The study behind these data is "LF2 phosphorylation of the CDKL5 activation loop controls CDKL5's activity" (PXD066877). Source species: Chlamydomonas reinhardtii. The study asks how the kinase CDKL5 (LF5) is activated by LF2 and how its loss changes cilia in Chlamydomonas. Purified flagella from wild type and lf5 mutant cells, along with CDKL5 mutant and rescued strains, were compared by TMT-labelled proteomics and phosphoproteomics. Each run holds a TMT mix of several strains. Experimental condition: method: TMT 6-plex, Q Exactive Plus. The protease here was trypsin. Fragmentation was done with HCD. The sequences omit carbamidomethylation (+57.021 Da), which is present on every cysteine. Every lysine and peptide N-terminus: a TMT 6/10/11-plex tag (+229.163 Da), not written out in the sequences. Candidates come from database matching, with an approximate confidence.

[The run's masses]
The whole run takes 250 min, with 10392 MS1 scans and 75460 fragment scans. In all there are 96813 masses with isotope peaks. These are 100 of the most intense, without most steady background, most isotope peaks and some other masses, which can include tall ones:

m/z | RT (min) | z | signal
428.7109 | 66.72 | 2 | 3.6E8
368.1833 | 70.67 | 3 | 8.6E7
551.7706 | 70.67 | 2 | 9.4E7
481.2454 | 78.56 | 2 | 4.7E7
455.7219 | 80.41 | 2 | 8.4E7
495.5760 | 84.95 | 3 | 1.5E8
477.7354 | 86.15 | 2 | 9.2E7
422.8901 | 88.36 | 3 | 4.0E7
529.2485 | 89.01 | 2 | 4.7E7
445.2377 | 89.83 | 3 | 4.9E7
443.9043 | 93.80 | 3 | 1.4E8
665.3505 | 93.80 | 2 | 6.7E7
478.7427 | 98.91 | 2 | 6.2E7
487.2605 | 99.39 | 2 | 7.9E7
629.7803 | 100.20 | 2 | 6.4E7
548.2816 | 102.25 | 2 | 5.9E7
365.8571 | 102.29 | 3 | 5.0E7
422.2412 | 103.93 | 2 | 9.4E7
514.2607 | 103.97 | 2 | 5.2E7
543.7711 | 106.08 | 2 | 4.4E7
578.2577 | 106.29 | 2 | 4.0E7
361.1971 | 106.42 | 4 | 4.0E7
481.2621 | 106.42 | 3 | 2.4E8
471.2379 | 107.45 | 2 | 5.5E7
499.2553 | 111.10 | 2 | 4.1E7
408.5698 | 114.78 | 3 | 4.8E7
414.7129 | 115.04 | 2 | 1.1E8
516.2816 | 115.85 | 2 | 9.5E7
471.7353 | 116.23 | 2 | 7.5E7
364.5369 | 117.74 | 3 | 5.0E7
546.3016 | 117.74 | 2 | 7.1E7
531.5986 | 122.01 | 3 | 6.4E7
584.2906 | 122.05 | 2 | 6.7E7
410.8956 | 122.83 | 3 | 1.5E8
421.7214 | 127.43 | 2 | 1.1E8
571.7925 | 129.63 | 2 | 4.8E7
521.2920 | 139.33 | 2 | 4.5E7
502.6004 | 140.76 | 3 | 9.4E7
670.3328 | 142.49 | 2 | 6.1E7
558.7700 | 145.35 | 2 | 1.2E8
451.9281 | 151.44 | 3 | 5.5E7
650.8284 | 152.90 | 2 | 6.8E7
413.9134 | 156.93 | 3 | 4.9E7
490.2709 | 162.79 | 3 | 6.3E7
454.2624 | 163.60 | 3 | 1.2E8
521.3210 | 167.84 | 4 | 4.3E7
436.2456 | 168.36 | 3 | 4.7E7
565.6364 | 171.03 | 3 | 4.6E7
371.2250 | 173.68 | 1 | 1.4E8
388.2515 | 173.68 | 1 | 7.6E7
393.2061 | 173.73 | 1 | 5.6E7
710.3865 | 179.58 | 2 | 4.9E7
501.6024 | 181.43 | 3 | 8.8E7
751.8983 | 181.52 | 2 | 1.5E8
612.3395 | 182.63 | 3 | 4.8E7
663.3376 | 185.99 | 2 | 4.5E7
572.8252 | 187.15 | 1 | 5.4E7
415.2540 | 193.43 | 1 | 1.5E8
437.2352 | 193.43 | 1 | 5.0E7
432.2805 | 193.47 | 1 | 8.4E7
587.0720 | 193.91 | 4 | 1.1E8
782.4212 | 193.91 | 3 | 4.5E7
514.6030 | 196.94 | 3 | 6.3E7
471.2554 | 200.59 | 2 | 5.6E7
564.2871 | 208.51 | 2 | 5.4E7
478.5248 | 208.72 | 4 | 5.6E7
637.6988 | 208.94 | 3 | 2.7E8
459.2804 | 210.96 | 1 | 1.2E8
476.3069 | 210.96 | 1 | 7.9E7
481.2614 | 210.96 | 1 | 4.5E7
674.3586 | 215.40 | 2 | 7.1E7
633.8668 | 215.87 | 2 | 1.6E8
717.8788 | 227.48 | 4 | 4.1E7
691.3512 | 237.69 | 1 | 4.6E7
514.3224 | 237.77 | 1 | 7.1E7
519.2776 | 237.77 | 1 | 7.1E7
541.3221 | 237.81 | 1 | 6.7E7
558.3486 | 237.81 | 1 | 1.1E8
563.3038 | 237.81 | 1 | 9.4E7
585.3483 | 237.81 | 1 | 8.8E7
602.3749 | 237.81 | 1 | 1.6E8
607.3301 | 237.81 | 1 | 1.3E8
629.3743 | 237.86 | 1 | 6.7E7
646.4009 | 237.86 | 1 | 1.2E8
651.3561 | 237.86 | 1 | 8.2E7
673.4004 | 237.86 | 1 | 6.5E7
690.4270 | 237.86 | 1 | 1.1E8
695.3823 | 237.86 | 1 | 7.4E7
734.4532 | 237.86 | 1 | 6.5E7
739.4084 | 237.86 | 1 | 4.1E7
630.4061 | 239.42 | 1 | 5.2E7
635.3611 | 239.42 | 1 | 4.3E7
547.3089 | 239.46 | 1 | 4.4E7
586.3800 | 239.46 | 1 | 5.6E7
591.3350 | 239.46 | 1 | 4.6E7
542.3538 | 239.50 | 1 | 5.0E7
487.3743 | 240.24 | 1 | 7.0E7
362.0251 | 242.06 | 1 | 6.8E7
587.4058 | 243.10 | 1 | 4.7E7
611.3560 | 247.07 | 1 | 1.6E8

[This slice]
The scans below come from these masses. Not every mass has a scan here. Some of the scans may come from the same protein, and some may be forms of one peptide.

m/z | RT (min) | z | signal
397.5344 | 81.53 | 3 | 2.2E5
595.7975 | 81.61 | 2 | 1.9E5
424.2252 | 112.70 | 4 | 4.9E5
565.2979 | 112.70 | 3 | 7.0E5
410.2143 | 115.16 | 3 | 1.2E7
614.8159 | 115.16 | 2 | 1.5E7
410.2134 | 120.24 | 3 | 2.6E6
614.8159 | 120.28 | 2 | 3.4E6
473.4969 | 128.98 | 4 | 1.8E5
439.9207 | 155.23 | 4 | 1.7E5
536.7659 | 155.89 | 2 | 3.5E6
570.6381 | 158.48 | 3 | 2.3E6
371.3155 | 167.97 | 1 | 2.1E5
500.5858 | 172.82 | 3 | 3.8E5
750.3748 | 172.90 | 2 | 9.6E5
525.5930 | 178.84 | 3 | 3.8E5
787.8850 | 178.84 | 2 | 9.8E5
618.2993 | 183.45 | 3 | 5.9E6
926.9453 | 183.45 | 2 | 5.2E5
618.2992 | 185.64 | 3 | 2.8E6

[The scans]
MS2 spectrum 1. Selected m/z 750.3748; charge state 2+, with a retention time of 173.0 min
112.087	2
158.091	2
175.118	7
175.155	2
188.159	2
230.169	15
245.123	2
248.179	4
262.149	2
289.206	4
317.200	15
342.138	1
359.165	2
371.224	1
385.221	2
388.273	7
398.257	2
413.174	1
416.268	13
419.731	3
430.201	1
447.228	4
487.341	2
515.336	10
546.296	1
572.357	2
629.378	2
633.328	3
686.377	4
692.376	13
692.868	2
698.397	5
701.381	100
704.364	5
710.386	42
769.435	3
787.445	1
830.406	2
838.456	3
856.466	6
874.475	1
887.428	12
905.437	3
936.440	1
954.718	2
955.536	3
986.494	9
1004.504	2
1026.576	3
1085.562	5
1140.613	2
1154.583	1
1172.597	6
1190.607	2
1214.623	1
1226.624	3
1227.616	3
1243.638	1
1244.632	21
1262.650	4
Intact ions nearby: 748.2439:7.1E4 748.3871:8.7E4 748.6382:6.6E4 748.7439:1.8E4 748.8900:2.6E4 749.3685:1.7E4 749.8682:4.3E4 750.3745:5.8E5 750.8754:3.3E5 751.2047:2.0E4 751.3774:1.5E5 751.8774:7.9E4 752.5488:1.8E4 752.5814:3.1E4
Sequences that fit:
#1 SVVGGS(ph)ASVANSR (prob. 99%)
From: Kinesin motor domain-containing protein (CHLRE_12g546100v5, A0A2K3D6I6)
Ions assigned:
112.087	2	immonium R-NH3
158.091	2	y1-NH3
175.118	7	y1
175.155	2	none
188.159	2	none
230.169	15	whole tag
245.123	2	y2-NH3
248.179	4	none
262.149	2	y2
289.206	4	a1
317.200	15	b1
342.138	1	none
359.165	2	y3-NH3
371.224	1	none
385.221	2	none
388.273	7	a2
398.257	2	b2-H2O
413.174	1	none
416.268	13	b2
419.731	3	none
430.201	1	y4-NH3
447.228	4	y4
487.341	2	a3
515.336	10	b3
546.296	1	y5
572.357	2	b4
629.378	2	b5
633.328	3	y6
686.377	4	none
692.376	13	none
692.868	2	none
698.397	5	b6-H3PO4
701.381	100	parent-H3PO4²⁺
704.364	5	y7
710.386	42	none
769.435	3	b7-H3PO4
787.445	1	none
830.406	2	y9-H3PO4
838.456	3	none
856.466	6	b8-H3PO4
874.475	1	none
887.428	12	y10-H3PO4
905.437	3	none
936.440	1	b8-H2O
954.718	2	none
955.536	3	b9-H3PO4
986.494	9	y11-H3PO4
1004.504	2	none
1026.576	3	b10-H3PO4
1085.562	5	y12-H3PO4
1140.613	2	b11-H3PO4
1154.583	1	none
1172.597	6	none
1190.607	2	none
1214.623	1	none
1226.624	3	none
1227.616	3	none
1243.638	1	none
1244.632	21	none
1262.650	4	none

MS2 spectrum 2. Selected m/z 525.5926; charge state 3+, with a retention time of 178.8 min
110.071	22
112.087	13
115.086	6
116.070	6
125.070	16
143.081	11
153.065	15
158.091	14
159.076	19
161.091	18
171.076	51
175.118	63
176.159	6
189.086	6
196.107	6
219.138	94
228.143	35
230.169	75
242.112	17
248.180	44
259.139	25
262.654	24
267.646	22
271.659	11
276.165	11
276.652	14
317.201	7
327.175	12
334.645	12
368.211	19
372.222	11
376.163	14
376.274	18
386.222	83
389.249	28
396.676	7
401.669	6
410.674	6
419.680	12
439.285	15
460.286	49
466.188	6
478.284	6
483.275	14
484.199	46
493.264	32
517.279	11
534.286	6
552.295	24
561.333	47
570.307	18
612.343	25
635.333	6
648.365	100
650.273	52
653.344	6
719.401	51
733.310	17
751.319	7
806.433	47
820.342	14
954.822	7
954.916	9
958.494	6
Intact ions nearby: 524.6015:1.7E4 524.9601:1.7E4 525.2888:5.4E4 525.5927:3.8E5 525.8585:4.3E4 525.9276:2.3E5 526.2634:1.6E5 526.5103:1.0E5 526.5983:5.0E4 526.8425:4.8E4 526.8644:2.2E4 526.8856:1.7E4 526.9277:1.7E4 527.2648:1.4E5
Sequences that fit:
#1 SS(ph)PSTSASTALTR (prob. 98%)
From: NYN domain-containing protein (CHLRE_12g546950v5, A0A2K3D6G2)
Ions assigned:
110.071	22	none
112.087	13	immonium R-NH3
115.086	6	none
116.070	6	none
125.070	16	none
143.081	11	none
153.065	15	none
158.091	14	y1-NH3
159.076	19	int(SA)
161.091	18	int(ST-CO)
171.076	51	int(ST-H2O)
175.118	63	y1
176.159	6	none
189.086	6	int(ST)
196.107	6	none
219.138	94	none
228.143	35	none
230.169	75	whole tag
242.112	17	none
248.180	44	none
259.139	25	y2-NH3
262.654	24	none
267.646	22	none
271.659	11	none
276.165	11	y2
276.652	14	none
317.201	7	b1
327.175	12	none
334.645	12	none
368.211	19	none
372.222	11	y3-NH3
376.163	14	none
376.274	18	none
386.222	83	b2-H3PO4
389.249	28	y3
396.676	7	none
401.669	6	none
410.674	6	none
419.680	12	none
439.285	15	none
460.286	49	y4
466.188	6	b2-H2O
478.284	6	none
483.275	14	b3-H3PO4
484.199	46	b2
493.264	32	none
517.279	11	none
534.286	6	none
552.295	24	none
561.333	47	y5
570.307	18	b4-H3PO4
612.343	25	none
635.333	6	none
648.365	100	y6
650.273	52	b4-H2O
653.344	6	none
719.401	51	y7
733.310	17	none
751.319	7	b5-H2O
806.433	47	y8
820.342	14	none
954.822	7	none
954.916	9	none
958.494	6	none

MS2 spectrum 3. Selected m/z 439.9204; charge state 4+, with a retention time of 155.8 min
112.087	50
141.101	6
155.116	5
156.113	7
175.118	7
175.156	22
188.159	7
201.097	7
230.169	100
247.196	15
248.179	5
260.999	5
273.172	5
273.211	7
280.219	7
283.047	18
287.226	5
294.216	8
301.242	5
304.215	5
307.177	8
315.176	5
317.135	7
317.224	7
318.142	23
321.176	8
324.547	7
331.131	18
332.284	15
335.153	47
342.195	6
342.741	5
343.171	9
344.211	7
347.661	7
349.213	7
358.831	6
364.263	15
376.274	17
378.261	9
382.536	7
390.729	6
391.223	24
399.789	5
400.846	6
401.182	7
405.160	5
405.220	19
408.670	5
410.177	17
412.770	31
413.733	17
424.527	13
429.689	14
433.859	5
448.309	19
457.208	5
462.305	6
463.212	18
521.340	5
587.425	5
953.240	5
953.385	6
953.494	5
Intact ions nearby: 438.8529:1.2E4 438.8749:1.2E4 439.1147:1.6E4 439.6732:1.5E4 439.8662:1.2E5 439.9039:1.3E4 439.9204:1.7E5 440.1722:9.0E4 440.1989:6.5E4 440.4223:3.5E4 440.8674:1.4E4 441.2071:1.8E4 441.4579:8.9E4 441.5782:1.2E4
Sequences that fit: no confident match

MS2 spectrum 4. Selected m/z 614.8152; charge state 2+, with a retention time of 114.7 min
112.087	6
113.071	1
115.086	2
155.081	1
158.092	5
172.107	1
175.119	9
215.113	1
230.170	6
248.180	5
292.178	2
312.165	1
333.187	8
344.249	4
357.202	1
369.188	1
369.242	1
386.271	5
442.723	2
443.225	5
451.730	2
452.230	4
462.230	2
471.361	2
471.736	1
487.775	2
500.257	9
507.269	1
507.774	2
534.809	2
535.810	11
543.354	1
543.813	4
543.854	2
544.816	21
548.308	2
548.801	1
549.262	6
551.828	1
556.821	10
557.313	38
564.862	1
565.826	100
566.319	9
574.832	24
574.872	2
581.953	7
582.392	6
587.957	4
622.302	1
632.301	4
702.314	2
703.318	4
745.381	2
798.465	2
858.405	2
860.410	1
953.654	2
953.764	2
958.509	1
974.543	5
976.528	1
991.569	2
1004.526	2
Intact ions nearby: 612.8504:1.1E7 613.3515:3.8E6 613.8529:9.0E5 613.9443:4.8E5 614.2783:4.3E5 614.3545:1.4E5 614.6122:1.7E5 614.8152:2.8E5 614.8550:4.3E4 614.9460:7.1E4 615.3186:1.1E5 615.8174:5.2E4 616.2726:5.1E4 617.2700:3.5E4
Sequences that fit:
#1 RLT(ph)SETGR (prob. 95%)
From: Kinesin motor domain-containing protein (CHLRE_12g546100v5, A0A2K3D6I6)
Ions assigned:
112.087	6	immonium R-NH3
113.071	1	none
115.086	2	none
155.081	1	none
158.092	5	y1-NH3
172.107	1	none
175.119	9	y1
215.113	1	y2-NH3
230.170	6	whole tag
248.180	5	none
292.178	2	none
312.165	1	none
333.187	8	y3
344.249	4	none
357.202	1	none
369.188	1	none
369.242	1	none
386.271	5	b1
442.723	2	none
443.225	5	none
451.730	2	none
452.230	4	none
462.230	2	y4
471.361	2	a2
471.736	1	none
487.775	2	none
500.257	9	none
507.269	1	none
507.774	2	none
534.809	2	none
535.810	11	none
543.354	1	none
543.813	4	none
543.854	2	none
544.816	21	none
548.308	2	none
548.801	1	none
549.262	6	y5
551.828	1	none
556.821	10	none
557.313	38	none
564.862	1	none
565.826	100	parent-H3PO4²⁺
566.319	9	none
574.832	24	none
574.872	2	none
581.953	7	none
582.392	6	b3-H3PO4
587.957	4	none
622.302	1	none
632.301	4	y6-H3PO4
702.314	2	none
703.318	4	none
745.381	2	y7-H3PO4
798.465	2	b5-H3PO4
858.405	2	none
860.410	1	none
953.654	2	none
953.764	2	none
958.509	1	none
974.543	5	none
976.528	1	none
991.569	2	none
1004.526	2	none

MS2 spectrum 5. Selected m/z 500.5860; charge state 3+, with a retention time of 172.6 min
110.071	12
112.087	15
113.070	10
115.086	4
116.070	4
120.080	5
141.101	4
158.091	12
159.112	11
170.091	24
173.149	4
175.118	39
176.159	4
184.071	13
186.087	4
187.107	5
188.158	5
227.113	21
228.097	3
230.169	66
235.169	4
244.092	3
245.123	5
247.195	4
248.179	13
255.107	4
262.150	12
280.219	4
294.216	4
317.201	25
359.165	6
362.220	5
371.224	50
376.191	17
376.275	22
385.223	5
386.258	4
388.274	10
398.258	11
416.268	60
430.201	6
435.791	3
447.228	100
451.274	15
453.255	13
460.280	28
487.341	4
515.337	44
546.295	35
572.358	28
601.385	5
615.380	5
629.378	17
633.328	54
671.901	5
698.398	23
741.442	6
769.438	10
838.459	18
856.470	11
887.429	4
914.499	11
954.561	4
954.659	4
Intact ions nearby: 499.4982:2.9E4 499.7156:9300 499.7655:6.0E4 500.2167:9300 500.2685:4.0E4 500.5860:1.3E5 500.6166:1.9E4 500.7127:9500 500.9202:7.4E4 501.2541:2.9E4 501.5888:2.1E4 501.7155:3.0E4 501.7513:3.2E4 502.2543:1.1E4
The same neutral mass as scan 1, at another charge and at about the same time. Recurring here: that scan's b3, b4, b5, y1, y2, y4, y5 and y6.
Sequences that fit:
#1 SVVGGS(ph)ASVANSR (prob. 99%)
From: Kinesin motor domain-containing protein (CHLRE_12g546100v5, A0A2K3D6I6)
Ions assigned:
110.071	12	none
112.087	15	immonium R-NH3
113.070	10	none
115.086	4	none
116.070	4	none
120.080	5	none
141.101	4	none
158.091	12	y1-NH3
159.112	11	int(SV-CO)
170.091	24	none
173.149	4	none
175.118	39	y1
176.159	4	none
184.071	13	none
186.087	4	int(AN)
187.107	5	int(SV)
188.158	5	none
227.113	21	none
228.097	3	none
230.169	66	whole tag
235.169	4	none
244.092	3	none
245.123	5	y2-NH3
247.195	4	none
248.179	13	none
255.107	4	none
262.150	12	y2
280.219	4	none
294.216	4	none
317.201	25	b1
359.165	6	y3-NH3
362.220	5	none
371.224	50	none
376.191	17	y3
376.275	22	none
385.223	5	none
386.258	4	none
388.274	10	a2
398.258	11	b2-H2O
416.268	60	b2
430.201	6	y4-NH3
435.791	3	none
447.228	100	y4
451.274	15	none
453.255	13	none
460.280	28	none
487.341	4	a3
515.337	44	b3
546.295	35	y5
572.358	28	b4
601.385	5	a5
615.380	5	none
629.378	17	b5
633.328	54	y6
671.901	5	none
698.398	23	b6-H3PO4
741.442	6	none
769.438	10	b7-H3PO4
838.459	18	none
856.470	11	b8-H3PO4
887.429	4	y10-H3PO4
914.499	11	none
954.561	4	none
954.659	4	none

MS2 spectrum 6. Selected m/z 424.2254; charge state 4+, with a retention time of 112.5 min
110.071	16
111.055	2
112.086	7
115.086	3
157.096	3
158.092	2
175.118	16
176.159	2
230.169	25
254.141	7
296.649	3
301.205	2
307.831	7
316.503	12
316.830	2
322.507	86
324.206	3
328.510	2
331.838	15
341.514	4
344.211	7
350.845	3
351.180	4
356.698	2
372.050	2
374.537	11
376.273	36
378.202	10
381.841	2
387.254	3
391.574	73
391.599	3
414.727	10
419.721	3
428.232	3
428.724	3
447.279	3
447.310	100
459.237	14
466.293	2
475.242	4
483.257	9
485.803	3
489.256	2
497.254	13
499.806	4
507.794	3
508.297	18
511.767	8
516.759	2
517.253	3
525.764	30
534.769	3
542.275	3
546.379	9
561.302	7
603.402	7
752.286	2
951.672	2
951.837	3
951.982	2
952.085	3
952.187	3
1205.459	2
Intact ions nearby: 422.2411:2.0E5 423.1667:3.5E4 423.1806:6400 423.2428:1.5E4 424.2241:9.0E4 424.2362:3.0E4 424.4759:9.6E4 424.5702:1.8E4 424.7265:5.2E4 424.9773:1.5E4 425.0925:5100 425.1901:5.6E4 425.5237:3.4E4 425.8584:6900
Sequences that fit:
#1 GGDT(ph)GRTHGVAK (prob. 90%)
#2 GGDTGRT(ph)HGVAK (prob. 10%)
Localization is not certain.
From: Kinesin motor domain-containing protein (CHLRE_12g546100v5, A0A2K3D6I6)
Ions assigned under the best match:
110.071	16	immonium H
111.055	2	none
112.086	7	immonium R-NH3
115.086	3	none
157.096	3	none
158.092	2	none
175.118	16	none
176.159	2	none
230.169	25	whole tag
254.141	7	none
296.649	3	none
301.205	2	none
307.831	7	none
316.503	12	none
316.830	2	none
322.507	86	none
324.206	3	none
328.510	2	none
331.838	15	none
341.514	4	none
344.211	7	b2
350.845	3	none
351.180	4	none
356.698	2	none
372.050	2	none
374.537	11	none
376.273	36	y1
378.202	10	b6-H3PO4²⁺
381.841	2	none
387.254	3	none
391.574	73	none
391.599	3	none
414.727	10	none
419.721	3	parent-H2O⁴⁺
428.232	3	none
428.724	3	b7-H3PO4²⁺
447.279	3	none
447.310	100	y2
459.237	14	b3
466.293	2	none
475.242	4	none
483.257	9	none
485.803	3	none
489.256	2	none
497.254	13	b8-H3PO4²⁺
499.806	4	none
507.794	3	none
508.297	18	none
511.767	8	none
516.759	2	none
517.253	3	none
525.764	30	b9-H3PO4²⁺
534.769	3	none
542.275	3	b4-H3PO4
546.379	9	y3
561.302	7	none
603.402	7	y4
752.286	2	none
951.672	2	none
951.837	3	none
951.982	2	none
952.085	3	none
952.187	3	none
1205.459	2	none

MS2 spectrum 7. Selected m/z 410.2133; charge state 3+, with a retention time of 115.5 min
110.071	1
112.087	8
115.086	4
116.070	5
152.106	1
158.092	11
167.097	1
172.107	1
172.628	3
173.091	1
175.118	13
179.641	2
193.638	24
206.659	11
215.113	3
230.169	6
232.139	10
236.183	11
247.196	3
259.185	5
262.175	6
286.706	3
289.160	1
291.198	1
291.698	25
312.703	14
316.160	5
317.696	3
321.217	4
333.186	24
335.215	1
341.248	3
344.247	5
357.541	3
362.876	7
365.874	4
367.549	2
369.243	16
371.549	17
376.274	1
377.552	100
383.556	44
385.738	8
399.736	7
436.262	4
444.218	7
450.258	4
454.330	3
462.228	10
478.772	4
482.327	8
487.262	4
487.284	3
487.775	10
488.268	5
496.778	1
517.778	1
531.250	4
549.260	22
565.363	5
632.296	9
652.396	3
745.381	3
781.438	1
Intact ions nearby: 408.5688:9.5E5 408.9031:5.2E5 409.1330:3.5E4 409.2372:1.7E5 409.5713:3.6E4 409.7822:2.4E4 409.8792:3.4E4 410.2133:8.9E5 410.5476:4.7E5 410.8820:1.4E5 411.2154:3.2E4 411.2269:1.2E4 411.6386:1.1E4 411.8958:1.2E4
Same neutral mass as scan 4, in a different charge state. Recurring here: that scan's y1, y3, y4 and y5.
Sequences that fit:
#1 RLT(ph)SETGR (prob. 98%)
From: Kinesin motor domain-containing protein (CHLRE_12g546100v5, A0A2K3D6I6)
Ions assigned:
110.071	1	none
112.087	8	immonium R-NH3
115.086	4	none
116.070	5	none
152.106	1	none
158.092	11	y1-NH3
167.097	1	y3²⁺
172.107	1	none
172.628	3	none
173.091	1	none
175.118	13	y1
179.641	2	none
193.638	24	b1²⁺
206.659	11	none
215.113	3	y2-NH3
230.169	6	whole tag
232.139	10	y2
236.183	11	none
247.196	3	none
259.185	5	none
262.175	6	none
286.706	3	none
289.160	1	none
291.198	1	none
291.698	25	b3-H3PO4²⁺
312.703	14	none
316.160	5	y3-NH3
317.696	3	none
321.217	4	none
333.186	24	y3
335.215	1	b4-H3PO4²⁺
341.248	3	none
344.247	5	none
357.541	3	none
362.876	7	none
365.874	4	none
367.549	2	none
369.243	16	none
371.549	17	none
376.274	1	none
377.552	100	parent-H3PO4³⁺
383.556	44	none
385.738	8	none
399.736	7	b5-H3PO4²⁺
436.262	4	none
444.218	7	y4-H2O
450.258	4	b6-H3PO4²⁺
454.330	3	none
462.228	10	y4
478.772	4	b7-H3PO4²⁺
482.327	8	b2-NH3
487.262	4	none
487.284	3	none
487.775	10	none
488.268	5	none
496.778	1	none
517.778	1	none
531.250	4	y5-H2O
549.260	22	y5
565.363	5	none
632.296	9	y6-H3PO4
652.396	3	none
745.381	3	y7-H3PO4
781.438	1	none

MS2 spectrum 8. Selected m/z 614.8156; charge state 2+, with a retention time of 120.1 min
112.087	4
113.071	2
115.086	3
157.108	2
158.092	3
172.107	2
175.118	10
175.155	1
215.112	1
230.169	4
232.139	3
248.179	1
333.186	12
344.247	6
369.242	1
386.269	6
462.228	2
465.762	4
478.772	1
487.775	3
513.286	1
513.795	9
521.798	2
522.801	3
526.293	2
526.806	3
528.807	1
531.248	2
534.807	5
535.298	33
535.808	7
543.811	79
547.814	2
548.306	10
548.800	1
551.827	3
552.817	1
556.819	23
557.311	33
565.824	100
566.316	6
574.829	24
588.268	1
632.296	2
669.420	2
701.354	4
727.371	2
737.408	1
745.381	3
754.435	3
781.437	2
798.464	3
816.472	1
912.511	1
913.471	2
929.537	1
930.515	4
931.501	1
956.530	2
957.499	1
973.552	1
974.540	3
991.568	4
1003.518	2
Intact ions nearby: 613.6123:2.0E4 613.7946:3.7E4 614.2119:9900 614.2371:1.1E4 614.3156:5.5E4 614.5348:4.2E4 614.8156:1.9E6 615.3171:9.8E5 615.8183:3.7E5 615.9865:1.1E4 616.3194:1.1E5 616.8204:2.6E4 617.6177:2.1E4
Same precursor as scan 4, but 5 min later. A modification may sit on another residue here, which would move the fragments between the two sites. Shared peaks include that scan's b1, y1, y3 and y4.
Sequences that fit:
#1 RLTS(ph)ETGR (prob. 90%)
#2 RLT(ph)SETGR (prob. 10%)
Localization is not certain.
From: Kinesin motor domain-containing protein (CHLRE_12g546100v5, A0A2K3D6I6)
Ions assigned under the best match:
112.087	4	immonium R-NH3
113.071	2	none
115.086	3	none
157.108	2	y1-H2O
158.092	3	y1-NH3
172.107	2	none
175.118	10	y1
175.155	1	none
215.112	1	y2-NH3
230.169	4	whole tag
232.139	3	y2
248.179	1	none
333.186	12	y3
344.247	6	none
369.242	1	none
386.269	6	b1
462.228	2	y4
465.762	4	none
478.772	1	b7-H3PO4²⁺
487.775	3	none
513.286	1	none
513.795	9	none
521.798	2	none
522.801	3	none
526.293	2	none
526.806	3	none
528.807	1	none
531.248	2	y5-H3PO4
534.807	5	none
535.298	33	none
535.808	7	none
543.811	79	none
547.814	2	none
548.306	10	none
548.800	1	none
551.827	3	none
552.817	1	none
556.819	23	none
557.311	33	none
565.824	100	parent-H3PO4²⁺
566.316	6	none
574.829	24	none
588.268	1	none
632.296	2	y6-H3PO4
669.420	2	b4-H3PO4
701.354	4	none
727.371	2	none
737.408	1	none
745.381	3	y7-H3PO4
754.435	3	none
781.437	2	none
798.464	3	b5-H3PO4
816.472	1	none
912.511	1	none
913.471	2	none
929.537	1	none
930.515	4	none
931.501	1	none
956.530	2	b7-H3PO4
957.499	1	none
973.552	1	none
974.540	3	none
991.568	4	none
1003.518	2	none

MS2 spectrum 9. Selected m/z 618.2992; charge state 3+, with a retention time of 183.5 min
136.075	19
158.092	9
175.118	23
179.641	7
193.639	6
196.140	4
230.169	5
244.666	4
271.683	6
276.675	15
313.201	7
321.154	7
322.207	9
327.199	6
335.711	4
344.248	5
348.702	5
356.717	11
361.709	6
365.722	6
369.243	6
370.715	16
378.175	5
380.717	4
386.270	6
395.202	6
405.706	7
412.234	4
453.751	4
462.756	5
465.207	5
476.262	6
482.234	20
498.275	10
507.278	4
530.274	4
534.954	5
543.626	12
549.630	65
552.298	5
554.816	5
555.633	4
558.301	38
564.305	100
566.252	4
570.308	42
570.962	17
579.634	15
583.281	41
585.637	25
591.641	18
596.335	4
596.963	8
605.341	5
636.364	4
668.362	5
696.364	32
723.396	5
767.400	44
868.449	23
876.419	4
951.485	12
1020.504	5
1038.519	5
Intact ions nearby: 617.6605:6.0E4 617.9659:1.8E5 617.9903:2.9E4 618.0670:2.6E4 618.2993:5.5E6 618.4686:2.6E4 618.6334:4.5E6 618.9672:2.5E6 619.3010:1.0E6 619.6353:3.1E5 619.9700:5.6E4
Sequences that fit:
#1 RPS(ph)TSM(ox)TALTSGYR (prob. 90%)
#2 RPST(ph)SM(ox)TALTSGYR (prob. 5%)
Localization is not certain.
From: Kinesin motor domain-containing protein (CHLRE_12g546100v5, A0A2K3D6I6)
Ions assigned under the best match:
136.075	19	immonium Y
158.092	9	y1-NH3
175.118	23	y1
179.641	7	none
193.639	6	b1²⁺
196.140	4	none
230.169	5	whole tag
244.666	4	none
271.683	6	none
276.675	15	b3-H3PO4²⁺
313.201	7	none
321.154	7	y2-NH3
322.207	9	none
327.199	6	b4-H3PO4²⁺
335.711	4	none
344.248	5	none
348.702	5	none
356.717	11	none
361.709	6	none
365.722	6	none
369.243	6	none
370.715	16	b5-H3PO4²⁺
378.175	5	y3-NH3
380.717	4	none
386.270	6	b1
395.202	6	y3
405.706	7	none
412.234	4	none
453.751	4	none
462.756	5	none
465.207	5	y4-NH3
476.262	6	none
482.234	20	y4
498.275	10	none
507.278	4	none
530.274	4	b8-H3PO4²⁺
534.954	5	none
543.626	12	none
549.630	65	none
552.298	5	none
554.816	5	none
555.633	4	none
558.301	38	none
564.305	100	none
566.252	4	y5-NH3
570.308	42	none
570.962	17	none
579.634	15	none
583.281	41	y5
585.637	25	parent-H3PO4³⁺
591.641	18	none
596.335	4	none
596.963	8	parent-CH4SO³⁺
605.341	5	none
636.364	4	none
668.362	5	none
696.364	32	y6
723.396	5	none
767.400	44	y7
868.449	23	y8
876.419	4	none
951.485	12	y9-CH4SO
1020.504	5	none
1038.519	5	y10-CH4SO

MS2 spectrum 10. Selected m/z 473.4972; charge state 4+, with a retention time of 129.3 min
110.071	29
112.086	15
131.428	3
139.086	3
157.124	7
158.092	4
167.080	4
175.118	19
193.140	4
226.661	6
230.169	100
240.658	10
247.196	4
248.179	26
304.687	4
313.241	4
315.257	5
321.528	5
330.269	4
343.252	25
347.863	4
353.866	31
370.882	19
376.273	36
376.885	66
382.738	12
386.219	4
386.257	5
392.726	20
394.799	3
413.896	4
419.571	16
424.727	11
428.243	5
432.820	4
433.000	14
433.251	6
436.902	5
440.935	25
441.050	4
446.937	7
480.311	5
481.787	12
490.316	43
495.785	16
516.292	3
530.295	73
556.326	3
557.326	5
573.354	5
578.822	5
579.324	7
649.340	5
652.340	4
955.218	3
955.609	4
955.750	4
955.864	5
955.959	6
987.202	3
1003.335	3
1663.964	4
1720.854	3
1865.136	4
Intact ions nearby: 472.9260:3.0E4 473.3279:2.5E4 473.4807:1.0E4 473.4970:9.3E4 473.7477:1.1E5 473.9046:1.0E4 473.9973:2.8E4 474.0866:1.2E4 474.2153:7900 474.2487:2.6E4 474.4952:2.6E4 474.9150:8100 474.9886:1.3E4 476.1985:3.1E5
Sequences that fit:
#1 IHQRPES(ph)PM(ox)NK (prob. 99%)
From: Kinesin motor domain-containing protein (CHLRE_12g546100v5, A0A2K3D6I6)
Ions assigned:
110.071	29	immonium H
112.086	15	immonium R-NH3
131.428	3	none
139.086	3	none
157.124	7	none
158.092	4	none
167.080	4	none
175.118	19	none
193.140	4	none
226.661	6	none
230.169	100	whole tag
240.658	10	b2²⁺
247.196	4	none
248.179	26	none
304.687	4	b3²⁺
313.241	4	none
315.257	5	a1
321.528	5	none
330.269	4	none
343.252	25	b1
347.863	4	none
353.866	31	none
370.882	19	none
376.273	36	y1
376.885	66	none
382.738	12	b4²⁺
386.219	4	none
386.257	5	none
392.726	20	none
394.799	3	none
413.896	4	none
419.571	16	none
424.727	11	none
428.243	5	none
432.820	4	none
433.000	14	none
433.251	6	none
436.902	5	none
440.935	25	none
441.050	4	none
446.937	7	none
480.311	5	b2
481.787	12	none
490.316	43	y2
495.785	16	b6²⁺
516.292	3	none
530.295	73	b7-H3PO4²⁺
556.326	3	none
557.326	5	none
573.354	5	y3-CH4SO
578.822	5	b8-H3PO4²⁺
579.324	7	none
649.340	5	none
652.340	4	b9-H3PO4²⁺
955.218	3	none
955.609	4	none
955.750	4	none
955.864	5	none
955.959	6	none
987.202	3	none
1003.335	3	none
1663.964	4	none
1720.854	3	none
1865.136	4	none

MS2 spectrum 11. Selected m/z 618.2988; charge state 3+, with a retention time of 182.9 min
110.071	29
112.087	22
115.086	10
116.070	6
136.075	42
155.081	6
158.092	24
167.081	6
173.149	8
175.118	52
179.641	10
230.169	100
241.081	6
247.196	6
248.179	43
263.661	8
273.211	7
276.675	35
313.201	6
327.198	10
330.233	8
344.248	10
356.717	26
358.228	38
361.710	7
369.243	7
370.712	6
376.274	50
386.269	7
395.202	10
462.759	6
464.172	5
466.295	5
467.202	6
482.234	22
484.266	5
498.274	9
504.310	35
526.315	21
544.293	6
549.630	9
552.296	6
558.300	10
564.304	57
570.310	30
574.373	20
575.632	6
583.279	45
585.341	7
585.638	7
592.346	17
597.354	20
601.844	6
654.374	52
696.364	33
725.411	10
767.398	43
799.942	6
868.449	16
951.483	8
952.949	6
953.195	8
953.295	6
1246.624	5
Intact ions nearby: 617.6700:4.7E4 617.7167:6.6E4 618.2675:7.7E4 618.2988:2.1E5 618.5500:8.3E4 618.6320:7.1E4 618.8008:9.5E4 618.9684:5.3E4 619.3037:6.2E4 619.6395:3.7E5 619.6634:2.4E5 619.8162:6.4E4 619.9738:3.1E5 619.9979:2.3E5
Same precursor as scan 9. The peaks in common include scan 9's b1, y1, y3, y4, y5, y6, y7 and y8.
Sequences that fit:
#1 RPS(ph)TSM(ox)TALTSGYR (prob. 95%)
From: Kinesin motor domain-containing protein (CHLRE_12g546100v5, A0A2K3D6I6)
Ions assigned:
110.071	29	none
112.087	22	immonium R-NH3
115.086	10	none
116.070	6	none
136.075	42	immonium Y
155.081	6	none
158.092	24	y1-NH3
167.081	6	none
173.149	8	none
175.118	52	y1
179.641	10	none
230.169	100	whole tag
241.081	6	none
247.196	6	none
248.179	43	none
263.661	8	none
273.211	7	none
276.675	35	b3-H3PO4²⁺
313.201	6	none
327.198	10	b4-H3PO4²⁺
330.233	8	none
344.248	10	none
356.717	26	none
358.228	38	none
361.710	7	none
369.243	7	none
370.712	6	b5-H3PO4²⁺
376.274	50	none
386.269	7	b1
395.202	10	y3
462.759	6	none
464.172	5	none
466.295	5	b2-NH3
467.202	6	none
482.234	22	y4
484.266	5	none
498.274	9	none
504.310	35	none
526.315	21	none
544.293	6	none
549.630	9	none
552.296	6	none
558.300	10	none
564.304	57	none
570.310	30	none
574.373	20	none
575.632	6	none
583.279	45	y5
585.341	7	none
585.638	7	parent-H3PO4³⁺
592.346	17	none
597.354	20	none
601.844	6	none
654.374	52	none
696.364	33	y6
725.411	10	none
767.398	43	y7
799.942	6	none
868.449	16	y8
951.483	8	y9-CH4SO
952.949	6	none
953.195	8	none
953.295	6	none
1246.624	5	none

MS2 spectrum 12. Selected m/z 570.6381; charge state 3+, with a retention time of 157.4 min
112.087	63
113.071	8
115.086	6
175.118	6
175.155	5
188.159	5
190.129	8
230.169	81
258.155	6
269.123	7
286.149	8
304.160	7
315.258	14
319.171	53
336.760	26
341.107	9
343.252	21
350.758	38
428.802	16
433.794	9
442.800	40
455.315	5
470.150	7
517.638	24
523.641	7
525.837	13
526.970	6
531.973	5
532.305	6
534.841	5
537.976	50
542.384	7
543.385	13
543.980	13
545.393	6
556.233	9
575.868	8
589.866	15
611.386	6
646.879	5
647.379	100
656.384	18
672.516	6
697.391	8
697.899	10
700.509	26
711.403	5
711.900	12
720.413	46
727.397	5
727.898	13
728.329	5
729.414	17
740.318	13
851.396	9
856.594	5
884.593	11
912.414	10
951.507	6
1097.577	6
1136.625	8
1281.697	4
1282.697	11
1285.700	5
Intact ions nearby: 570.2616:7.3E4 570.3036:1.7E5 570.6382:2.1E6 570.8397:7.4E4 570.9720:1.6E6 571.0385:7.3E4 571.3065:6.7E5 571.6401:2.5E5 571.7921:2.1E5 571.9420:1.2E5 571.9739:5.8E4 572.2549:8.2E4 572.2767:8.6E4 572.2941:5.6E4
Sequences that fit: unassigned

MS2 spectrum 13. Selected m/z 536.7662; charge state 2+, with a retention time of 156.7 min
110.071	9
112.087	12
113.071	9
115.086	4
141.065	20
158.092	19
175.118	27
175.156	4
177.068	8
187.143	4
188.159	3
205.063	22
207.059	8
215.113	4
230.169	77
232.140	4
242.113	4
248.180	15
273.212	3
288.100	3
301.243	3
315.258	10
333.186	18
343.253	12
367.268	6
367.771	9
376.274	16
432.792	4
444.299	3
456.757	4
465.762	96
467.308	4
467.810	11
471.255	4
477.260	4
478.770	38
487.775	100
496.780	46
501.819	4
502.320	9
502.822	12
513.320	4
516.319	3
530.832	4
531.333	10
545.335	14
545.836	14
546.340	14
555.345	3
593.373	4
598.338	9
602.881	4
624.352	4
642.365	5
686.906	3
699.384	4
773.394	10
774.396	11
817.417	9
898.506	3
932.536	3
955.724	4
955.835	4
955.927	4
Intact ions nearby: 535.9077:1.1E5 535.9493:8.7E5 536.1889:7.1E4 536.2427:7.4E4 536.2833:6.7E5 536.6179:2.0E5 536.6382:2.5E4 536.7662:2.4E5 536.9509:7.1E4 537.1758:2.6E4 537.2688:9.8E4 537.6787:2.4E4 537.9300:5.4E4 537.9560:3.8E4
Compared with scan 8, this peptide measures about 156.10 Da lighter. Shared peaks include that scan's y1, y2 and y3.
Sequences that fit:
#1 LTS(ph)ETGR (prob. 90%)
From: Kinesin motor domain-containing protein (CHLRE_12g546100v5, A0A2K3D6I6)
Ions assigned:
110.071	9	none
112.087	12	immonium R-NH3
113.071	9	none
115.086	4	none
141.065	20	none
158.092	19	y1-NH3
175.118	27	y1
175.156	4	none
177.068	8	none
187.143	4	none
188.159	3	none
205.063	22	none
207.059	8	none
215.113	4	y2-NH3
230.169	77	whole tag
232.140	4	y2
242.113	4	none
248.180	15	none
273.212	3	none
288.100	3	none
301.243	3	none
315.258	10	a1
333.186	18	y3
343.253	12	b1
367.268	6	none
367.771	9	none
376.274	16	none
432.792	4	none
444.299	3	b2
456.757	4	none
465.762	96	none
467.308	4	none
467.810	11	none
471.255	4	none
477.260	4	none
478.770	38	none
487.775	100	parent-H3PO4²⁺
496.780	46	none
501.819	4	none
502.320	9	none
502.822	12	none
513.320	4	b3-H3PO4
516.319	3	none
530.832	4	none
531.333	10	none
545.335	14	none
545.836	14	none
546.340	14	none
555.345	3	none
593.373	4	none
598.338	9	none
602.881	4	none
624.352	4	none
642.365	5	b4-H3PO4
686.906	3	none
699.384	4	none
773.394	10	none
774.396	11	none
817.417	9	none
898.506	3	none
932.536	3	none
955.724	4	none
955.835	4	none
955.927	4	none

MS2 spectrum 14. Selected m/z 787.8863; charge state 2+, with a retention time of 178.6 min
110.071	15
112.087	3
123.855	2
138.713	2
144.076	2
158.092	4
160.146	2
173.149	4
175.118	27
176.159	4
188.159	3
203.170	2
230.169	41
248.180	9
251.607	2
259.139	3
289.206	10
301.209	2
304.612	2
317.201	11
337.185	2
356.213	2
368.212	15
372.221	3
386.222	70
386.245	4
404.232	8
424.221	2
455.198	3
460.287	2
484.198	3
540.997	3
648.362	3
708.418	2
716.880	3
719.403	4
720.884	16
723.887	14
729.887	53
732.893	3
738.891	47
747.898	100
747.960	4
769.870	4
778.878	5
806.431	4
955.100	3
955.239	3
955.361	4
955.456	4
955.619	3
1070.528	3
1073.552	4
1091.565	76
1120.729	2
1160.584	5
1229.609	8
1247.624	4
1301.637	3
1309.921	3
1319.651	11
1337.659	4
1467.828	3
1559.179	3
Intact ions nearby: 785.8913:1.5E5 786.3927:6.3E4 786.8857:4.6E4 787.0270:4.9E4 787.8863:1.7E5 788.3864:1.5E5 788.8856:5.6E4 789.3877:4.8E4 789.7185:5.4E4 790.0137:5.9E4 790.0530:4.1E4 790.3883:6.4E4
The same neutral mass as scan 2, at another charge and at about the same time. The peaks in common include that scan's b1, b2, y1, y4, y6, y7 and y8.
Sequences that fit:
#1 SS(ph)PSTSASTALTR (prob. 98%)
From: NYN domain-containing protein (CHLRE_12g546950v5, A0A2K3D6G2)
Ions assigned:
110.071	15	none
112.087	3	immonium R-NH3
123.855	2	none
138.713	2	none
144.076	2	none
158.092	4	y1-NH3
160.146	2	none
173.149	4	none
175.118	27	y1
176.159	4	none
188.159	3	none
203.170	2	none
230.169	41	whole tag
248.180	9	none
251.607	2	none
259.139	3	y2-NH3
289.206	10	a1
301.209	2	none
304.612	2	none
317.201	11	b1
337.185	2	none
356.213	2	none
368.212	15	none
372.221	3	y3-NH3
386.222	70	b2-H3PO4
386.245	4	none
404.232	8	none
424.221	2	none
455.198	3	none
460.287	2	y4
484.198	3	b2
540.997	3	none
648.362	3	y6
708.418	2	none
716.880	3	none
719.403	4	y7
720.884	16	none
723.887	14	none
729.887	53	none
732.893	3	none
738.891	47	parent-H3PO4²⁺
747.898	100	none
747.960	4	none
769.870	4	none
778.878	5	parent-H2O²⁺
806.431	4	y8
955.100	3	none
955.239	3	none
955.361	4	none
955.456	4	none
955.619	3	none
1070.528	3	none
1073.552	4	y11-H2O
1091.565	76	y11
1120.729	2	none
1160.584	5	y12-H3PO4
1229.609	8	none
1247.624	4	none
1301.637	3	none
1309.921	3	none
1319.651	11	none
1337.659	4	none
1467.828	3	none
1559.179	3	none

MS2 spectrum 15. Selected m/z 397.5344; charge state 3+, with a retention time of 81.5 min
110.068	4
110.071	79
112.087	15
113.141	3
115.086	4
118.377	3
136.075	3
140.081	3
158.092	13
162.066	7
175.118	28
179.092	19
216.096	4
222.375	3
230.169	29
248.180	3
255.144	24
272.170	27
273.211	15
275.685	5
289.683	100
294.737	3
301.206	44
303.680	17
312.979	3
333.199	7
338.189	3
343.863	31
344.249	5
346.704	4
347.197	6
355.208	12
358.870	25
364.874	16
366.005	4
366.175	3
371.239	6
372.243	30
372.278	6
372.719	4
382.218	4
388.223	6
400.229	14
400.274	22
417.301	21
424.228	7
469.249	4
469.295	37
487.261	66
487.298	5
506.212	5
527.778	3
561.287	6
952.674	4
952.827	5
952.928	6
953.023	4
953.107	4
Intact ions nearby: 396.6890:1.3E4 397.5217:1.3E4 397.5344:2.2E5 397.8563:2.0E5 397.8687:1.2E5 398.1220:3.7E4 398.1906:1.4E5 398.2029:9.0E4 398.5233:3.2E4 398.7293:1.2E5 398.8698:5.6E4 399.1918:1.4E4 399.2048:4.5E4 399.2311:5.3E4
Sequences that fit:
#1 AVS(ph)HSQPR (prob. 99%)
From: SAM domain-containing protein (CHLRE_10g419950v5, A0A2K3D937)
Ions assigned:
110.068	4	none
110.071	79	immonium H
112.087	15	immonium R-NH3
113.141	3	none
115.086	4	none
118.377	3	none
136.075	3	none
140.081	3	none
158.092	13	y1-NH3
162.066	7	none
175.118	28	y1
179.092	19	none
216.096	4	int(SQ)
222.375	3	none
230.169	29	whole tag
248.180	3	none
255.144	24	y2-NH3
272.170	27	y2
273.211	15	a1
275.685	5	none
289.683	100	none
294.737	3	none
301.206	44	b1
303.680	17	b4-H3PO4²⁺
312.979	3	none
333.199	7	none
338.189	3	none
343.863	31	none
344.249	5	none
346.704	4	none
347.197	6	b5-H3PO4²⁺
355.208	12	none
358.870	25	none
364.874	16	parent-H3PO4³⁺
366.005	4	none
366.175	3	none
371.239	6	none
372.243	30	none
372.278	6	a2
372.719	4	none
382.218	4	y3-H2O
388.223	6	none
400.229	14	y3
400.274	22	b2
417.301	21	none
424.228	7	none
469.249	4	y4-H2O
469.295	37	b3-H3PO4
487.261	66	y4
487.298	5	none
506.212	5	none
527.778	3	none
561.287	6	none
952.674	4	none
952.827	5	none
952.928	6	none
953.023	4	none
953.107	4	none

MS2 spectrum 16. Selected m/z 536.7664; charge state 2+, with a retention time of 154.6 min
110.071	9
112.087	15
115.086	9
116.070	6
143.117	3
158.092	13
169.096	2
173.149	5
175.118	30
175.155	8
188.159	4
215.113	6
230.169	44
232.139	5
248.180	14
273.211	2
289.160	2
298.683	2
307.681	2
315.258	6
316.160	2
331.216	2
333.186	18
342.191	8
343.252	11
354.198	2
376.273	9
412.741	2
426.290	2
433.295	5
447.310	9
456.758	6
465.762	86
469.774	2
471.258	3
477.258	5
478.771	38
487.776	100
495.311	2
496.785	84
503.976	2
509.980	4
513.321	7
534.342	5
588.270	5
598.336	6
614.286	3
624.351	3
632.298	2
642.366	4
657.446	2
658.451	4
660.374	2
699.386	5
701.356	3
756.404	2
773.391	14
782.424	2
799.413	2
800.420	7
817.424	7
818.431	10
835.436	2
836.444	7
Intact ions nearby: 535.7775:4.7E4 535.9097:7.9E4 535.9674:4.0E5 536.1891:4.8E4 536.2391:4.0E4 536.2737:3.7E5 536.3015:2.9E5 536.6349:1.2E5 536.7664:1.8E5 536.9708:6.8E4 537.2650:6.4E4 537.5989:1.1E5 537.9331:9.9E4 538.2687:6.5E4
Same precursor as scan 13, but 2 min earlier. A modification may sit on another residue here, which would move the fragments between the two sites. Recurring here: scan 13's b1, y1, y2 and y3.
Sequences that fit:
#1 LT(ph)SETGR (prob. 65%)
#2 LTS(ph)ETGR (prob. 30%)
Localization is not certain.
From: Kinesin motor domain-containing protein (CHLRE_12g546100v5, A0A2K3D6I6)
Ions assigned under the best match:
110.071	9	none
112.087	15	immonium R-NH3
115.086	9	none
116.070	6	none
143.117	3	none
158.092	13	y1-NH3
169.096	2	none
173.149	5	none
175.118	30	y1
175.155	8	none
188.159	4	none
215.113	6	y2-NH3
230.169	44	whole tag
232.139	5	y2
248.180	14	none
273.211	2	none
289.160	2	none
298.683	2	none
307.681	2	none
315.258	6	a1
316.160	2	y3-NH3
331.216	2	none
333.186	18	y3
342.191	8	none
343.252	11	b1
354.198	2	none
376.273	9	none
412.741	2	none
426.290	2	b2-H3PO4
433.295	5	none
447.310	9	none
456.758	6	none
465.762	86	none
469.774	2	none
471.258	3	none
477.258	5	none
478.771	38	none
487.776	100	parent-H3PO4²⁺
495.311	2	none
496.785	84	none
503.976	2	none
509.980	4	none
513.321	7	b3-H3PO4
534.342	5	none
588.270	5	none
598.336	6	none
614.286	3	none
624.351	3	none
632.298	2	y6-H3PO4
642.366	4	b4-H3PO4
657.446	2	none
658.451	4	none
660.374	2	none
699.386	5	none
701.356	3	none
756.404	2	none
773.391	14	none
782.424	2	none
799.413	2	none
800.420	7	b6-H3PO4
817.424	7	none
818.431	10	none
835.436	2	none
836.444	7	none

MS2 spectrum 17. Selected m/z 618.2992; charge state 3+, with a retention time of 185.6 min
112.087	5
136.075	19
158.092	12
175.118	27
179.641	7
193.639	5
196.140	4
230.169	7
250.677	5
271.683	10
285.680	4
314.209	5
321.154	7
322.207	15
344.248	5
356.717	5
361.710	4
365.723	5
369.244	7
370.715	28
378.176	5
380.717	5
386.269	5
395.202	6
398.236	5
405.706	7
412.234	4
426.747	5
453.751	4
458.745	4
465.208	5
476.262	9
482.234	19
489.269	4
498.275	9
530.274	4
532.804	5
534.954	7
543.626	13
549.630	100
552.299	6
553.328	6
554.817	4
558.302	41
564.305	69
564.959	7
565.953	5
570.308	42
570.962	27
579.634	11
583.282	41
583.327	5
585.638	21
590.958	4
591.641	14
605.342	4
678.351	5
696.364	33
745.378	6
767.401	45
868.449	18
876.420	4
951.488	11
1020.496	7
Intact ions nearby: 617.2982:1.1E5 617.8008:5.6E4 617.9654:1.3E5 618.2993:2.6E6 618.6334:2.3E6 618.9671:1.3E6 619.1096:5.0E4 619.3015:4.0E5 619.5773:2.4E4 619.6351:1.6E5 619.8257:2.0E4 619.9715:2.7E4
Same precursor as scan 9, but 2 min later. A modification may sit on another residue here, which would move the fragments between the two sites. Shared peaks include that scan's b1²⁺, y1, y3, y4, y5, y6, y7 and y8.
Sequences that fit:
#1 RPSTS(ph)M(ox)TALTSGYR (prob. 60%)
#2 RPST(ph)SM(ox)TALTSGYR (prob. 35%)
Localization is not certain.
From: Kinesin motor domain-containing protein (CHLRE_12g546100v5, A0A2K3D6I6)
Ions assigned under the best match:
112.087	5	immonium R-NH3
136.075	19	immonium Y
158.092	12	y1-NH3
175.118	27	y1
179.641	7	none
193.639	5	b1²⁺
196.140	4	none
230.169	7	whole tag
250.677	5	none
271.683	10	none
285.680	4	b3²⁺
314.209	5	none
321.154	7	y2-NH3
322.207	15	none
344.248	5	none
356.717	5	none
361.710	4	none
365.723	5	none
369.244	7	none
370.715	28	b5-H3PO4²⁺
378.176	5	y3-NH3
380.717	5	none
386.269	5	b1
395.202	6	y3
398.236	5	none
405.706	7	none
412.234	4	none
426.747	5	none
453.751	4	none
458.745	4	none
465.208	5	y4-NH3
476.262	9	none
482.234	19	y4
489.269	4	none
498.275	9	none
530.274	4	b8-H3PO4²⁺
532.804	5	none
534.954	7	none
543.626	13	none
549.630	100	none
552.299	6	none
553.328	6	b3-NH3
554.817	4	none
558.302	41	none
564.305	69	none
564.959	7	none
565.953	5	none
570.308	42	none
570.962	27	none
579.634	11	none
583.282	41	y5
583.327	5	none
585.638	21	parent-H3PO4³⁺
590.958	4	none
591.641	14	none
605.342	4	none
678.351	5	y6-H2O
696.364	33	y6
745.378	6	none
767.401	45	y7
868.449	18	y8
876.420	4	none
951.488	11	y9-CH4SO
1020.496	7	none

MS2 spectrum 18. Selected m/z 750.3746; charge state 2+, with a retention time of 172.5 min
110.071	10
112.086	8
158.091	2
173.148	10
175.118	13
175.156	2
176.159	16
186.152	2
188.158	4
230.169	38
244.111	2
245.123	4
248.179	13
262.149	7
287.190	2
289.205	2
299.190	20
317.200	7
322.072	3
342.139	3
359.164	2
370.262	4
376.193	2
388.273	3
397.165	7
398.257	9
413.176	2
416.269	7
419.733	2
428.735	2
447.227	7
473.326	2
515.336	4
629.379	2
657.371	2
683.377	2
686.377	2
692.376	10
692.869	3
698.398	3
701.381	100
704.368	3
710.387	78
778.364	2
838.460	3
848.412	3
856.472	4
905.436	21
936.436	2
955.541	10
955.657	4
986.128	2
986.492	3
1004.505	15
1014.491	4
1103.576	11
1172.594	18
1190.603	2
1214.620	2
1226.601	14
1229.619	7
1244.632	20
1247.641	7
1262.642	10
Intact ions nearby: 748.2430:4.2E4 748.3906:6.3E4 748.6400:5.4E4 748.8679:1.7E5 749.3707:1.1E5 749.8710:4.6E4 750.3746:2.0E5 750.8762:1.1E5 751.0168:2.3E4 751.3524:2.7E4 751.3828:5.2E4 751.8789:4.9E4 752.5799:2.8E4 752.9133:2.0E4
The same precursor as scan 1. A modification may sit on another residue here, which would move the fragments between the two sites. Shared peaks include scan 1's y1, y2, y4 and y7.
Sequences that fit:
#1 S(ph)VVGGSASVANSR (prob. 99%)
From: Kinesin motor domain-containing protein (CHLRE_12g546100v5, A0A2K3D6I6)
Ions assigned:
110.071	10	none
112.086	8	immonium R-NH3
158.091	2	y1-NH3
173.148	10	none
175.118	13	y1
175.156	2	none
176.159	16	none
186.152	2	none
188.158	4	none
230.169	38	whole tag
244.111	2	none
245.123	4	y2-NH3
248.179	13	none
262.149	7	y2
287.190	2	none
289.205	2	none
299.190	20	none
317.200	7	none
322.072	3	none
342.139	3	none
359.164	2	y3-NH3
370.262	4	none
376.193	2	y3
388.273	3	none
397.165	7	b1
398.257	9	b2-H3PO4
413.176	2	none
416.269	7	none
419.733	2	none
428.735	2	none
447.227	7	y4
473.326	2	none
515.336	4	none
629.379	2	none
657.371	2	none
683.377	2	none
686.377	2	none
692.376	10	none
692.869	3	none
698.398	3	b6-H3PO4
701.381	100	parent-H3PO4²⁺
704.368	3	y7
710.387	78	none
778.364	2	b6-H2O
838.460	3	none
848.412	3	y9
856.472	4	b8-H3PO4
905.436	21	y10
936.436	2	b8-H2O
955.541	10	b9-H3PO4
955.657	4	none
986.128	2	none
986.492	3	y11-H2O
1004.505	15	y11
1014.491	4	none
1103.576	11	y12
1172.594	18	none
1190.603	2	none
1214.620	2	none
1226.601	14	none
1229.619	7	none
1244.632	20	none
1247.641	7	none
1262.642	10	none

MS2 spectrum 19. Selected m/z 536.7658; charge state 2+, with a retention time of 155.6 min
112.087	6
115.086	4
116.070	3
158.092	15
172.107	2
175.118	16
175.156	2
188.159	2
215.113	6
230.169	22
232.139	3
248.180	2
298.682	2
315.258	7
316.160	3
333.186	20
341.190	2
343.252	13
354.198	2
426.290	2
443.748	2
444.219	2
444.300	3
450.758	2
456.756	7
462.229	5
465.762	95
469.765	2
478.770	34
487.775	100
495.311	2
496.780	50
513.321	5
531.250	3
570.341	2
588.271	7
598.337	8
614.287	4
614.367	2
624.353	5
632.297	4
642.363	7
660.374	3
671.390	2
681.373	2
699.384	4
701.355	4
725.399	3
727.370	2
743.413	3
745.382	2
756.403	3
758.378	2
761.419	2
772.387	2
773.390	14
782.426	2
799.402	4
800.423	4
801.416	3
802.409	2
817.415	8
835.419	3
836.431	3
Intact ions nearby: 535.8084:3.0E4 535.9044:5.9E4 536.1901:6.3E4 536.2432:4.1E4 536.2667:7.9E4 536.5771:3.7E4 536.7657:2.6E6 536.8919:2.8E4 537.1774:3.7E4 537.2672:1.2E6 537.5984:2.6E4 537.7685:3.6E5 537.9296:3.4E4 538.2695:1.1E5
The same precursor as scan 13. Recurring here: scan 13's b1, b2, y1, y2 and y3.
Sequences that fit:
#1 LTS(ph)ETGR (prob. 98%)
From: Kinesin motor domain-containing protein (CHLRE_12g546100v5, A0A2K3D6I6)
Ions assigned:
112.087	6	immonium R-NH3
115.086	4	none
116.070	3	none
158.092	15	y1-NH3
172.107	2	none
175.118	16	y1
175.156	2	none
188.159	2	none
215.113	6	y2-NH3
230.169	22	whole tag
232.139	3	y2
248.180	2	none
298.682	2	none
315.258	7	a1
316.160	3	y3-NH3
333.186	20	y3
341.190	2	none
343.252	13	b1
354.198	2	none
426.290	2	b2-H2O
443.748	2	none
444.219	2	y4-H2O
444.300	3	b2
450.758	2	none
456.756	7	none
462.229	5	y4
465.762	95	none
469.765	2	none
478.770	34	none
487.775	100	parent-H3PO4²⁺
495.311	2	none
496.780	50	none
513.321	5	b3-H3PO4
531.250	3	y5-H3PO4
570.341	2	none
588.271	7	none
598.337	8	none
614.287	4	none
614.367	2	none
624.353	5	none
632.297	4	y6-H3PO4
642.363	7	b4-H3PO4
660.374	3	none
671.390	2	none
681.373	2	none
699.384	4	none
701.355	4	none
725.399	3	none
727.370	2	none
743.413	3	b5-H3PO4
745.382	2	none
756.403	3	none
758.378	2	none
761.419	2	none
772.387	2	none
773.390	14	none
782.426	2	none
799.402	4	none
800.423	4	none
801.416	3	none
802.409	2	none
817.415	8	none
835.419	3	none
836.431	3	none

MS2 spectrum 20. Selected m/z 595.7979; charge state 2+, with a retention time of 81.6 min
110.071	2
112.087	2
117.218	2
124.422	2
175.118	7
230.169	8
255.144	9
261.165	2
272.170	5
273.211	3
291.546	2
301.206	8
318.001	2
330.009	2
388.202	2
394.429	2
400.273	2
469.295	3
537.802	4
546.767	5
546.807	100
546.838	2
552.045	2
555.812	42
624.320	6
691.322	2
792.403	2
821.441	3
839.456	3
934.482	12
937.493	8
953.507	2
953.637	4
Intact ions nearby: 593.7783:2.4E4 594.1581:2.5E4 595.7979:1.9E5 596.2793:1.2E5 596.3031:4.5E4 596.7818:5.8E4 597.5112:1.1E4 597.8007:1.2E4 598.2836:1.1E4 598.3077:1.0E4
The same neutral mass as scan 15, at another charge and at about the same time. The peaks in common include scan 15's b1, b2, y1 and y2.
Sequences that fit:
#1 AVS(ph)HSQPR (prob. 98%)
From: SAM domain-containing protein (CHLRE_10g419950v5, A0A2K3D937)
Ions assigned:
110.071	2	immonium H
112.087	2	immonium R-NH3
117.218	2	none
124.422	2	none
175.118	7	y1
230.169	8	whole tag
255.144	9	y2-NH3
261.165	2	none
272.170	5	y2
273.211	3	a1
291.546	2	none
301.206	8	b1
318.001	2	none
330.009	2	none
388.202	2	none
394.429	2	none
400.273	2	b2
469.295	3	b3-H3PO4
537.802	4	none
546.767	5	none
546.807	100	parent-H3PO4²⁺
546.838	2	none
552.045	2	none
555.812	42	none
624.320	6	y5
691.322	2	none
792.403	2	y7-H3PO4
821.441	3	b6-H3PO4
839.456	3	none
934.482	12	none
937.493	8	none
953.507	2	none
953.637	4	none

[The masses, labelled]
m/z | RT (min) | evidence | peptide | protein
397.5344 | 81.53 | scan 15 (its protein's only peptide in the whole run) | AVS(ph)HSQPR | SAM domain-containing protein (A0A2K3D937) (rests on one peptide)
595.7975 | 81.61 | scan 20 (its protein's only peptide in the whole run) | AVS(ph)HSQPR | SAM domain-containing protein (A0A2K3D937) (rests on one peptide)
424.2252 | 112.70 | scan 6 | GGDT(ph)GRTHGVAK (site uncertain) | Kinesin motor domain-containing protein (A0A2K3D6I6)
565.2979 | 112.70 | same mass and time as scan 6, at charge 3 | GGDT(ph)GRTHGVAK (site uncertain) | Kinesin motor domain-containing protein (A0A2K3D6I6)
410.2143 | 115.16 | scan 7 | RLT(ph)SETGR | Kinesin motor domain-containing protein (A0A2K3D6I6)
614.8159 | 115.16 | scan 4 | RLT(ph)SETGR | Kinesin motor domain-containing protein (A0A2K3D6I6)
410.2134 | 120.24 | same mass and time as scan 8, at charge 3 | RLTS(ph)ETGR (site uncertain) | Kinesin motor domain-containing protein (A0A2K3D6I6)
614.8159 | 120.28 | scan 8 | RLTS(ph)ETGR (site uncertain) | Kinesin motor domain-containing protein (A0A2K3D6I6)
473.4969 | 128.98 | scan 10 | IHQRPES(ph)PM(ox)NK | Kinesin motor domain-containing protein (A0A2K3D6I6)
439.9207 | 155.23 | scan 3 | no label | -
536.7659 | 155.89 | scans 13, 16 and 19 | LTS(ph)ETGR | Kinesin motor domain-containing protein (A0A2K3D6I6)
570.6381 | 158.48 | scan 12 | no label | -
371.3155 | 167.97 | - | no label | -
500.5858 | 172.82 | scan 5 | SVVGGS(ph)ASVANSR | Kinesin motor domain-containing protein (A0A2K3D6I6)
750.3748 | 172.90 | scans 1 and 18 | SVVGGS(ph)ASVANSR | Kinesin motor domain-containing protein (A0A2K3D6I6)
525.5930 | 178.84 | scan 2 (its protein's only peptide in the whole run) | SS(ph)PSTSASTALTR | NYN domain-containing protein (A0A2K3D6G2) (rests on one peptide)
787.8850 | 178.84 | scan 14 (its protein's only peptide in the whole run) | SS(ph)PSTSASTALTR | NYN domain-containing protein (A0A2K3D6G2) (rests on one peptide)
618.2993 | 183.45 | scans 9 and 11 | RPS(ph)TSM(ox)TALTSGYR | Kinesin motor domain-containing protein (A0A2K3D6I6)
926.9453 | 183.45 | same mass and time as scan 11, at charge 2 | RPS(ph)TSM(ox)TALTSGYR | Kinesin motor domain-containing protein (A0A2K3D6I6)
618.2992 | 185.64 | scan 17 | RPSTS(ph)M(ox)TALTSGYR (site uncertain) | Kinesin motor domain-containing protein (A0A2K3D6I6)

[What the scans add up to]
- Scans 1, 4, 5, 6, 7, 8, 9, 10, 11, 13, 16, 17, 18 and 19: 6 peptides of Kinesin motor domain-containing protein (CHLRE_12g546100v5, A0A2K3D6I6). These scans cover residues 542-549, 552-576, 966-976 and 1034-1047 of its 1054 residues.